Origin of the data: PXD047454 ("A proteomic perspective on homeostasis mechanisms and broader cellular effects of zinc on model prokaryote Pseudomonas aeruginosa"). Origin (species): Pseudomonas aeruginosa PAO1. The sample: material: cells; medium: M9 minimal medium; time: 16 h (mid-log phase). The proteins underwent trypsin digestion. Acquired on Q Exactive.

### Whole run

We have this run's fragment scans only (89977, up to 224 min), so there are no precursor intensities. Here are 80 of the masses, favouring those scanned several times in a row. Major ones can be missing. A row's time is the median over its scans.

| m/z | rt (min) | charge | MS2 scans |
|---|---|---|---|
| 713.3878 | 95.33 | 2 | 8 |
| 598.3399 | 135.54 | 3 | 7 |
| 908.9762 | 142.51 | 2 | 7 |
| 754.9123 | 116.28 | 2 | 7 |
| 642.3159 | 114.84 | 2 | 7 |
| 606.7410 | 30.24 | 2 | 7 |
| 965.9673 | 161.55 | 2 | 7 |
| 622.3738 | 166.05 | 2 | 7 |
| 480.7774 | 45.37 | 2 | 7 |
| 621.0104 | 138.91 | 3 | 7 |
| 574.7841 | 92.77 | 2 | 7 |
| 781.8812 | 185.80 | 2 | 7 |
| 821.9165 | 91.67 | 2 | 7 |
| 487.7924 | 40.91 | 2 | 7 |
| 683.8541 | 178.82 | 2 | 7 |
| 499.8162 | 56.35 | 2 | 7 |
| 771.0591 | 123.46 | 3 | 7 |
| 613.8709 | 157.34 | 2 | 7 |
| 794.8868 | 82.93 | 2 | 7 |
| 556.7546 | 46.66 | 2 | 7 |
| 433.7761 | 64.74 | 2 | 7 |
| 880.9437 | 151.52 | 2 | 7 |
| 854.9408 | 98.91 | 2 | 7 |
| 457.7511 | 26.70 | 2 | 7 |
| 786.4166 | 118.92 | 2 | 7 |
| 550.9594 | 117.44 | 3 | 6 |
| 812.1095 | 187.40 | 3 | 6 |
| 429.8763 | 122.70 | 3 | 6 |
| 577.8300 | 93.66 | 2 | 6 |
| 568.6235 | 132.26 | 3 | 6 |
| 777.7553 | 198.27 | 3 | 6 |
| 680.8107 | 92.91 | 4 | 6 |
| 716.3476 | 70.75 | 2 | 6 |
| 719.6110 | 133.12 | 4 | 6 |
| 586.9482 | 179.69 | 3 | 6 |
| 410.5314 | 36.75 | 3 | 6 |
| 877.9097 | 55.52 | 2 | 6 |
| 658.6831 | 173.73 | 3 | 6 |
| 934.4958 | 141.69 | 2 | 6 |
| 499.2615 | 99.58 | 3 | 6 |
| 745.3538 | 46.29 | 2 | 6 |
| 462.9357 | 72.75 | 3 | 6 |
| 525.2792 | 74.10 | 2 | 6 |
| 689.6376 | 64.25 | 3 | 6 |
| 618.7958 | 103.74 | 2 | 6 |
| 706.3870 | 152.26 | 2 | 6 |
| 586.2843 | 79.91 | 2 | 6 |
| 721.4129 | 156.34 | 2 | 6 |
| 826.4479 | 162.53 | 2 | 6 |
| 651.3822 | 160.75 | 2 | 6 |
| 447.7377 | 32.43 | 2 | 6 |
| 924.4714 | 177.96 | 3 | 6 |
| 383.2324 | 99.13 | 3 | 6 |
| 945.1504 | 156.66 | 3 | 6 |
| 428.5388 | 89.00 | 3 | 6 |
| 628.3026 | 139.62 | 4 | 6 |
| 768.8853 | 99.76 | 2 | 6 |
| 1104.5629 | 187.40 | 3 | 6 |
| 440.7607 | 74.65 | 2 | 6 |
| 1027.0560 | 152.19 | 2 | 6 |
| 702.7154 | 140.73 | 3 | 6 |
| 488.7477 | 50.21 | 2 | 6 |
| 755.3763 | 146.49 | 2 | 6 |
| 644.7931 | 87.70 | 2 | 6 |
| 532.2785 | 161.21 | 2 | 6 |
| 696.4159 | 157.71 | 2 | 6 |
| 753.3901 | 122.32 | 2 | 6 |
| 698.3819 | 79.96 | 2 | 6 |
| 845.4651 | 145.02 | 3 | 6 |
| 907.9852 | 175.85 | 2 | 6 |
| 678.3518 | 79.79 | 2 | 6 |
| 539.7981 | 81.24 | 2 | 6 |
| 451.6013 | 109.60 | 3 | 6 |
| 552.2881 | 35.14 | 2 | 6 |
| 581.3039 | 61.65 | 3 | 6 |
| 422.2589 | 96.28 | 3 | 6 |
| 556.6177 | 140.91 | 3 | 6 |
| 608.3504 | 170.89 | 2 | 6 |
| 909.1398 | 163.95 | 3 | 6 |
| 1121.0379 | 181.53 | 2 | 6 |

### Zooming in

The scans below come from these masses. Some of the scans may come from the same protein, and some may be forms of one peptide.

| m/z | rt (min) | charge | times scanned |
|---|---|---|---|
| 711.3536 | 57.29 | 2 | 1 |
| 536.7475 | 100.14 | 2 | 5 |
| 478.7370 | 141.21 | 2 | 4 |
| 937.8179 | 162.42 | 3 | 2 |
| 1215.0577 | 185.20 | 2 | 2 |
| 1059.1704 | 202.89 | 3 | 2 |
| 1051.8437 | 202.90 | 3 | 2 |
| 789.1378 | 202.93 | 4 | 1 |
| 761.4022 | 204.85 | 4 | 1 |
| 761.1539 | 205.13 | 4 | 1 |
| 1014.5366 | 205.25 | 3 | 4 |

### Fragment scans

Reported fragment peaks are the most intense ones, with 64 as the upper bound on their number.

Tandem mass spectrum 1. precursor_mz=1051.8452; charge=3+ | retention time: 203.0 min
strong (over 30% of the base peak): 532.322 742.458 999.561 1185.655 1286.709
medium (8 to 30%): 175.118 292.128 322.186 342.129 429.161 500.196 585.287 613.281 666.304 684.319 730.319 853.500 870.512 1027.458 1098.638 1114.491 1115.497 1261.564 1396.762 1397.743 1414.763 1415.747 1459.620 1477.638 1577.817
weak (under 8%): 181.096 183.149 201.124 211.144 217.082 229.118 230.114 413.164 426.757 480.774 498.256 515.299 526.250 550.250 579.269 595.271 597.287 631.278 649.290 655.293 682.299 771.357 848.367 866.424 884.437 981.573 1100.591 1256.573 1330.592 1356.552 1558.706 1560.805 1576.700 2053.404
Likeliest peptide: SPEDALASLDDFSEVYQTSVEQPLPLFR - 99%
Annotation: 175.118 -> y1, 322.186 -> y2, 532.322 -> y4, 742.458 -> y6, 870.512 -> y7, 999.561 -> y8, 1098.638 -> y9, 1185.655 -> y10, 1286.709 -> y11, 1414.763 -> y12, 1577.817 -> y13, 429.161 -> b4, 500.196 -> b5, 613.281 -> b6, 684.319 -> b7, 771.357 -> b8, 884.437 -> b9, 1114.491 -> b11, 1261.564 -> b12, 1477.638 -> b14, 1576.700 -> b15, 515.299 -> y4-NH3, 853.500 -> y7-NH3, 1396.762 -> y12-H2O, 1397.743 -> y12-NH3, 1560.805 -> y13-NH3, 595.271 -> b6-H2O, 666.304 -> b7-H2O, 866.424 -> b9-H2O, 1330.592 -> b13-H2O, 1459.620 -> b14-H2O, 1558.706 -> b15-H2O, 585.287 -> a6, 183.149 -> int PL-CO, 201.124 -> int SL, 211.144 -> int PL, 217.082 -> int SE, 229.118 -> int LD, 230.114 -> int QT, 292.128 -> int YQ, 342.129 -> int PED, 413.164 -> int PEDA, 526.250 -> int PEDAL, 597.287 -> int PEDALA, 1115.497 -> b11 M+1

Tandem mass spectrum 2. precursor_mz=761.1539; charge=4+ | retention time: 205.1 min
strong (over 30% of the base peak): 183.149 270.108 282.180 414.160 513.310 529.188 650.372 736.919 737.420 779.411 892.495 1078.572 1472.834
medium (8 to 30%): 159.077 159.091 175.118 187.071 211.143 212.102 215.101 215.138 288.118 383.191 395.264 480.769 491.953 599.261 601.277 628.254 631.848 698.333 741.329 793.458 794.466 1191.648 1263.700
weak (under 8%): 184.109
Likeliest peptide: DATLESVPNSDDVIIPLALWLEHGPALR - 90%
Annotation: 175.118 -> y1, 513.310 -> y5, 650.372 -> y6, 779.411 -> y7, 892.495 -> y8, 1078.572 -> y9, 1191.648 -> y10, 631.848 -> y11++, 1472.834 -> y13, 736.919 -> y13++, 793.458 -> y14++, 187.071 -> b2, 288.118 -> b3, 270.108 -> b3-H2O, 383.191 -> b4-H2O, 599.261 -> b6-H2O, 698.333 -> b7-H2O, 159.077 -> a2, 183.149 -> int IP-CO, 184.109 -> int PN-CO, 211.143 -> int IP, 212.102 -> int PN, 215.101 -> int DV, 215.138 -> int TL, 282.180 -> int PLA, 395.264 -> int IPLA, 414.160 -> int PNSD, 529.188 -> int PNSDD, 628.254 -> int PNSDDV, 159.091 -> Imm-W, 737.420 -> y13++ M+1

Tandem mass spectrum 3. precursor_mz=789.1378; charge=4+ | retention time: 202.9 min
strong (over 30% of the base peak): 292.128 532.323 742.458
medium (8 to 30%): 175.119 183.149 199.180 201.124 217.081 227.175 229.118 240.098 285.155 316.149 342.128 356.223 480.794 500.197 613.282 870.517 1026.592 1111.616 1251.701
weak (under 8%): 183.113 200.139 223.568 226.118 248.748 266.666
The same neutral mass as scan 1, in a different charge state and at about the same time. The peaks in common include that scan's b5, b6, y1, y4, y6 and y7.
Likeliest peptide: SPEDALASLDDFSEVYQTSVEQPLPLFR - 60%
Annotation: 175.119 -> y1, 532.323 -> y4, 266.666 -> y4++, 742.458 -> y6, 870.517 -> y7, 500.197 -> b5, 613.282 -> b6, 183.113 -> int SL-H2O, 201.124 -> int SL, 217.081 -> int SE, 226.118 -> int QP, 229.118 -> int LD, 292.128 -> int YQ, 316.149 -> int SLD, 342.128 -> int PED

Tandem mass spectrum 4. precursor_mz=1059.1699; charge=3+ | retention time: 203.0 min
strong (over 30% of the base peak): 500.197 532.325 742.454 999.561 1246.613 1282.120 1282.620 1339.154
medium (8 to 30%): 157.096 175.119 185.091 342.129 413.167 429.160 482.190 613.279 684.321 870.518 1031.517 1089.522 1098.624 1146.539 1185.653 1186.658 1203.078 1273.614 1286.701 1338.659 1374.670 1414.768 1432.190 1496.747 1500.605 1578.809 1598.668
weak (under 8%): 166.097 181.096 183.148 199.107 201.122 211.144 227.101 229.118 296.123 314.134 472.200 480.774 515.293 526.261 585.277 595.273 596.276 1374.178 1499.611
Compared with scan 1, this peptide measures about 21.97 Da heavier. Shared peaks include scan 1's y4, y6, y7, y8, y9, y10, y11 and y12. Moved by the same mass: that scan's b14 to 1499.611, b15 to 1598.668.
Likeliest peptide: SPEDALASLDDFSEVYQTSVEQPLPLFR and a sodium ion in place of a proton (+21.982 Da), position not fixed by the fragments - 90%
Annotation: 175.119 -> y1, 532.325 -> y4, 742.454 -> y6, 870.518 -> y7, 999.561 -> y8, 1098.624 -> y9, 1185.653 -> y10, 1286.701 -> y11, 1414.768 -> y12, 1031.517 -> y17++, 1146.539 -> y19++, 1203.078 -> y20++, 1246.613 -> y21++, 1282.120 -> y22++, 1338.659 -> y23++, 1374.178 -> y24++, 185.091 -> b2, 314.134 -> b3, 429.160 -> b4, 500.197 -> b5, 613.279 -> b6, 684.321 -> b7, 1499.611 -> b14, 1598.668 -> b15, 515.293 -> y4-NH3, 1273.614 -> y22-NH3++, 296.123 -> b3-H2O, 482.190 -> b5-H2O, 595.273 -> b6-H2O, 157.096 -> a2, 472.200 -> a5, 183.148 -> int PL-CO, 199.107 -> int PE-CO, 201.122 -> int SL, 211.144 -> int PL, 227.101 -> int PE, 229.118 -> int LD, 342.129 -> int PED, 413.167 -> int PEDA, 1186.658 -> y10 M+1, 1282.620 -> y22++ M+1, 1339.154 -> y23++ M+1, 1374.670 -> y24++ M+1

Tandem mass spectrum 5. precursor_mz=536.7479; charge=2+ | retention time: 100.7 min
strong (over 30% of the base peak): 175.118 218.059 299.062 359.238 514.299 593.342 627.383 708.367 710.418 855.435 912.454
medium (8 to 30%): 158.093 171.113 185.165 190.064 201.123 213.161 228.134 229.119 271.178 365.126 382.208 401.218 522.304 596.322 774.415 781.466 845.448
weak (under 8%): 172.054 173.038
Likeliest peptide: C[+57.0215]GFDAYAIR - 99%
Annotation: 175.118 -> y1, 359.238 -> y3, 522.304 -> y4, 593.342 -> y5, 708.367 -> y6, 855.435 -> y7, 912.454 -> y8, 218.059 -> b2, 365.126 -> b3, 158.093 -> y1-NH3, 271.178 -> y2-NH3, 190.064 -> a2

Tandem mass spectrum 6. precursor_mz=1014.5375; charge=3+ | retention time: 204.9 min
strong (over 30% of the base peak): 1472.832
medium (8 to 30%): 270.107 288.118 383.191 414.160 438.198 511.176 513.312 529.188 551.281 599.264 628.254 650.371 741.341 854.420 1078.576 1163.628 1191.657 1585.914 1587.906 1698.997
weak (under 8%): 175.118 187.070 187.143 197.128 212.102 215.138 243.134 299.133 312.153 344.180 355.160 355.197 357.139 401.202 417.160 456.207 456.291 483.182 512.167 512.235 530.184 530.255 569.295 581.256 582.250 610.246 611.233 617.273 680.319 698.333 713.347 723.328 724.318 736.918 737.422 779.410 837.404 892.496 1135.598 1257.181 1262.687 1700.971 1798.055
The same neutral mass as scan 2, at another charge and at about the same time. Shared peaks include scan 2's y5, y6, y7, y8, y9, y10, y13 and y13++.
Likeliest peptide: DATLESVPNSDDVIIPLALWLEHGPALR - 99%
Annotation: 175.118 -> y1, 456.291 -> y4, 513.312 -> y5, 650.371 -> y6, 779.410 -> y7, 892.496 -> y8, 1078.576 -> y9, 1191.657 -> y10, 1262.687 -> y11, 1472.832 -> y13, 736.918 -> y13++, 1585.914 -> y14, 1698.997 -> y15, 1798.055 -> y16, 1163.628 -> y21++, 187.070 -> b2, 288.118 -> b3, 401.202 -> b4, 617.273 -> b6, 270.107 -> b3-H2O, 383.191 -> b4-H2O, 512.235 -> b5-H2O, 599.264 -> b6-H2O, 698.333 -> b7-H2O, 187.143 -> int TL-CO, 197.128 -> int VP, 212.102 -> int PN, 215.138 -> int TL, 243.134 -> int LE, 299.133 -> int PNS, 344.180 -> int TLE, 414.160 -> int PNSD, 417.160 -> int SDDV, 529.188 -> int PNSDD, 628.254 -> int PNSDDV, 737.422 -> y13++ M+1

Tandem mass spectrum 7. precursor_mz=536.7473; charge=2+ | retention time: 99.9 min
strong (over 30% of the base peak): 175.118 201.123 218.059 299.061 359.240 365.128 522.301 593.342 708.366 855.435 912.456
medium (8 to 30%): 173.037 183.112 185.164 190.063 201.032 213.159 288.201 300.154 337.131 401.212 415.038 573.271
Same precursor as scan 5. Recurring here: that scan's b3, y1, y3, y4, y5, y6, y7 and y8.
Likeliest peptide: C[+57.0215]GFDAYAIR - 99%
Annotation: 175.118 -> y1, 288.201 -> y2, 359.240 -> y3, 522.301 -> y4, 593.342 -> y5, 708.366 -> y6, 855.435 -> y7, 912.456 -> y8, 218.059 -> b2, 365.128 -> b3, 190.063 -> a2, 337.131 -> a3

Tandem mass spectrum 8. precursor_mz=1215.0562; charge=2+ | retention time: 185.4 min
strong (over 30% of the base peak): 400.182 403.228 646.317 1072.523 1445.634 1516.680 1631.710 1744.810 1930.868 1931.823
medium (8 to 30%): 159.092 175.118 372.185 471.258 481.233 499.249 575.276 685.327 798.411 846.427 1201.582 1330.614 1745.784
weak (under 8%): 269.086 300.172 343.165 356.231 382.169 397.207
Likeliest peptide: DGGLGVWLDADEEPESIAGDLDR - 99%
Annotation: 175.118 -> y1, 403.228 -> y3, 575.276 -> y5, 646.317 -> y6, 846.427 -> y8, 1072.523 -> y10, 1201.582 -> y11, 1330.614 -> y12, 1445.634 -> y13, 1516.680 -> y14, 1631.710 -> y15, 1744.810 -> y16, 1930.868 -> y17, 343.165 -> b4, 400.182 -> b5, 499.249 -> b6, 685.327 -> b7, 798.411 -> b8, 382.169 -> b5-H2O, 481.233 -> b6-H2O, 372.185 -> a5, 471.258 -> a6, 300.172 -> int WL, 159.092 -> Imm-W

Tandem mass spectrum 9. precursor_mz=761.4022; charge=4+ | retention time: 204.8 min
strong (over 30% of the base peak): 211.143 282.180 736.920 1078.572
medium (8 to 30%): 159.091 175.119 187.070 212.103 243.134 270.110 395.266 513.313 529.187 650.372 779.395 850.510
Likeliest peptide: DATLESVPNSDDVIIPLALWLEHGPALR via the M+1 peak - 45%; or DATLESVPN[+0.9840]SDDVIIPLALWLEHGPALR - 10%
Annotation, taking the likeliest candidate: 175.119 -> y1, 513.313 -> y5, 650.372 -> y6, 1078.572 -> y9, 736.920 -> y13++, 187.070 -> b2, 270.110 -> b3-H2O, 211.143 -> int IP, 212.103 -> int PN, 243.134 -> int LE, 282.180 -> int PLA, 395.266 -> int IPLA, 529.187 -> int PNSDD, 159.091 -> Imm-W

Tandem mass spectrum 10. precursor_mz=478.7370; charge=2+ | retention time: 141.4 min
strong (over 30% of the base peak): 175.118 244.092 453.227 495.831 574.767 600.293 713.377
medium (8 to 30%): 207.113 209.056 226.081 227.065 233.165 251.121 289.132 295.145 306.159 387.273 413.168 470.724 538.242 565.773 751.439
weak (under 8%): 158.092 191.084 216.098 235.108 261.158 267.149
Likeliest peptide: DQLFFMR - 99%
Annotation: 175.118 -> y1, 306.159 -> y2, 453.227 -> y3, 600.293 -> y4, 713.377 -> y5, 244.092 -> b2, 158.092 -> y1-NH3, 289.132 -> y2-NH3, 226.081 -> b2-H2O, 227.065 -> b2-NH3, 216.098 -> a2, 233.165 -> int LF-CO, 261.158 -> int LF, 267.149 -> int FF-CO, 295.145 -> int FF

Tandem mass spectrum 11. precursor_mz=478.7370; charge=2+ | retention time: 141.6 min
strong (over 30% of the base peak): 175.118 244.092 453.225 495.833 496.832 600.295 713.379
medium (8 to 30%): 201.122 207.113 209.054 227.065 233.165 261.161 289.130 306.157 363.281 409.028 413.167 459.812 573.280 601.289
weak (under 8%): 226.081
The same precursor as scan 10 and at about the same time. Shared peaks include scan 10's b2, y1, y2, y3, y4 and y5.
Likeliest peptide: DQLFFMR - 99%
Annotation: 175.118 -> y1, 306.157 -> y2, 453.225 -> y3, 600.295 -> y4, 713.379 -> y5, 244.092 -> b2, 289.130 -> y2-NH3, 226.081 -> b2-H2O, 227.065 -> b2-NH3, 233.165 -> int LF-CO, 261.161 -> int LF

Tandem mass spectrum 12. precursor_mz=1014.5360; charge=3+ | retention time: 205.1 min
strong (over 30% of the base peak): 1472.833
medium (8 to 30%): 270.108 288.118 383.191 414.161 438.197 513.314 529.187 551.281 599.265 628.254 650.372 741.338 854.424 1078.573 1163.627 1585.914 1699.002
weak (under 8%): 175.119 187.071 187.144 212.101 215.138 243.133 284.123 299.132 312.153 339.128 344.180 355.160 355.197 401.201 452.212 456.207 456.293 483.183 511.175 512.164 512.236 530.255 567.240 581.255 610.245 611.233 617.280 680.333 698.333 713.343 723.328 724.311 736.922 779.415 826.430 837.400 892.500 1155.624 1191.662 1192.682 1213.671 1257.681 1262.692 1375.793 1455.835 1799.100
The same neutral mass as scan 2, in a different charge state and at about the same time. Recurring here: scan 2's y5, y6, y7, y8, y9, y10, y13 and y13++.
Likeliest peptide: DATLESVPNSDDVIIPLALWLEHGPALR - 99%
Annotation: 175.119 -> y1, 456.293 -> y4, 513.314 -> y5, 650.372 -> y6, 779.415 -> y7, 892.500 -> y8, 1078.573 -> y9, 1191.662 -> y10, 1262.692 -> y11, 1375.793 -> y12, 1472.833 -> y13, 736.922 -> y13++, 1585.914 -> y14, 1699.002 -> y15, 1163.627 -> y21++, 187.071 -> b2, 288.118 -> b3, 401.201 -> b4, 617.280 -> b6, 270.108 -> b3-H2O, 383.191 -> b4-H2O, 512.236 -> b5-H2O, 599.265 -> b6-H2O, 698.333 -> b7-H2O, 187.144 -> int TL-CO, 212.101 -> int PN, 215.138 -> int TL, 243.133 -> int LE, 299.132 -> int PNS, 344.180 -> int TLE, 414.161 -> int PNSD, 529.187 -> int PNSDD, 628.254 -> int PNSDDV

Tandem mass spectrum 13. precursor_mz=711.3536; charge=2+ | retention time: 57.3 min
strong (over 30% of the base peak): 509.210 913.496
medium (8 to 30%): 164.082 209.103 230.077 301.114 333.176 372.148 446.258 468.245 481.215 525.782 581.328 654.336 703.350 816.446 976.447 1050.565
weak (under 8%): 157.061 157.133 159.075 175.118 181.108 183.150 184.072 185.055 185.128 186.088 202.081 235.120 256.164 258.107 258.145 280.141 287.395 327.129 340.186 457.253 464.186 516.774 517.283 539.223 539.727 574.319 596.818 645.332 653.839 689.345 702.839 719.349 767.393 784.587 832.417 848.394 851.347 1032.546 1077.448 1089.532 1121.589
Likeliest peptide: not identified

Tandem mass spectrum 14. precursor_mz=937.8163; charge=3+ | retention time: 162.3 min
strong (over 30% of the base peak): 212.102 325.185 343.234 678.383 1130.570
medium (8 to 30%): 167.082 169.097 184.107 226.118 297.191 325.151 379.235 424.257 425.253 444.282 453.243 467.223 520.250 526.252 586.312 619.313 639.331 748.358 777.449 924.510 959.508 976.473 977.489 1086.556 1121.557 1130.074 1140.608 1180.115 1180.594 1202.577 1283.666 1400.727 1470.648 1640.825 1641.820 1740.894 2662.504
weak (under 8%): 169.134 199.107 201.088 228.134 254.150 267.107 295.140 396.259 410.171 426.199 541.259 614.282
Likeliest peptide: not identified

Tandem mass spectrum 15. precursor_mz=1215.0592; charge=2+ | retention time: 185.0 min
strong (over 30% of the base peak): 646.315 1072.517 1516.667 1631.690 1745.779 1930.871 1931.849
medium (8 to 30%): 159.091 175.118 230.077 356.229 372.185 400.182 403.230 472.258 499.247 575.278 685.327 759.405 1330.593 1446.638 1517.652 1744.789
The same precursor as scan 8 and at about the same time. Shared peaks include scan 8's y5, y6, y10, y12, y14, y15, y16 and y17.
Likeliest peptide: DGGLGVWLDADEEPESIAGDLDR - 99%
Annotation: 175.118 -> y1, 403.230 -> y3, 575.278 -> y5, 646.315 -> y6, 759.405 -> y7, 1072.517 -> y10, 1330.593 -> y12, 1516.667 -> y14, 1631.690 -> y15, 1744.789 -> y16, 1930.871 -> y17, 230.077 -> b3, 400.182 -> b5, 499.247 -> b6, 685.327 -> b7, 372.185 -> a5, 159.091 -> Imm-W

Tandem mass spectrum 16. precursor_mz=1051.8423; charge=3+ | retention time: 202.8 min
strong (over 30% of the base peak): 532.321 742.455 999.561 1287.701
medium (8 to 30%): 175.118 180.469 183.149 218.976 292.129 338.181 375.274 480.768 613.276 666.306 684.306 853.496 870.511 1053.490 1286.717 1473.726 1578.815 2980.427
The same precursor as scan 1 and at about the same time. Recurring here: that scan's b6, b7, y1, y4, y6, y7, y8 and y11.
Likeliest peptide: SPEDALASLDDFSEVYQTSVEQPLPLFR - 90%
Annotation: 175.118 -> y1, 532.321 -> y4, 742.455 -> y6, 870.511 -> y7, 999.561 -> y8, 1286.717 -> y11, 613.276 -> b6, 684.306 -> b7, 853.496 -> y7-NH3, 666.306 -> b7-H2O, 292.129 -> int YQ

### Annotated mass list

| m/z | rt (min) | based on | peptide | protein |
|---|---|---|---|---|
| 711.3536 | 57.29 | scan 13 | unlabelled | - |
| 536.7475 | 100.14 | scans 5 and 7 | C[+57.0215]GFDAYAIR | DUF934 domain-containing protein (Q9I2Q8) |
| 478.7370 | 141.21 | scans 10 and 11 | DQLFFMR | DUF934 domain-containing protein (Q9I2Q8) |
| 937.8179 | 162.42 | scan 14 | unlabelled | - |
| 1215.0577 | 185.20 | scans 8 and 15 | DGGLGVWLDADEEPESIAGDLDR | DUF934 domain-containing protein (Q9I2Q8) |
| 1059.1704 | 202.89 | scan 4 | SPEDALASLDDFSEVYQTSVEQPLPLFR with a sodium ion in place of a proton (+21.982 Da); the site is not settled | DUF934 domain-containing protein (Q9I2Q8) |
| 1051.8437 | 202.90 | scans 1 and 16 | SPEDALASLDDFSEVYQTSVEQPLPLFR | DUF934 domain-containing protein (Q9I2Q8) |
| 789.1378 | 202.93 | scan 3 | SPEDALASLDDFSEVYQTSVEQPLPLFR (uncertain) | DUF934 domain-containing protein (Q9I2Q8), if the peptide is right |
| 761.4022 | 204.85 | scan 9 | DATLESVPNSDDVIIPLALWLEHGPALR via the M+1 peak (only a guess) | DUF934 domain-containing protein (Q9I2Q8), if the peptide is right |
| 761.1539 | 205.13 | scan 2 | DATLESVPNSDDVIIPLALWLEHGPALR | DUF934 domain-containing protein (Q9I2Q8) |
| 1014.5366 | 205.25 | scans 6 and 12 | DATLESVPNSDDVIIPLALWLEHGPALR | DUF934 domain-containing protein (Q9I2Q8) |

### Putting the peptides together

- Scans 1, 2, 4, 5, 6, 7, 8, 10, 11, 12, 15 and 16: 5 peptides of DUF934 domain-containing protein (PA1837, Q9I2Q8). These scans cover residues 21-48, 51-73, 115-121, 123-131 and 135-162 of its 165 residues. Scans 3 and 9 may belong here too.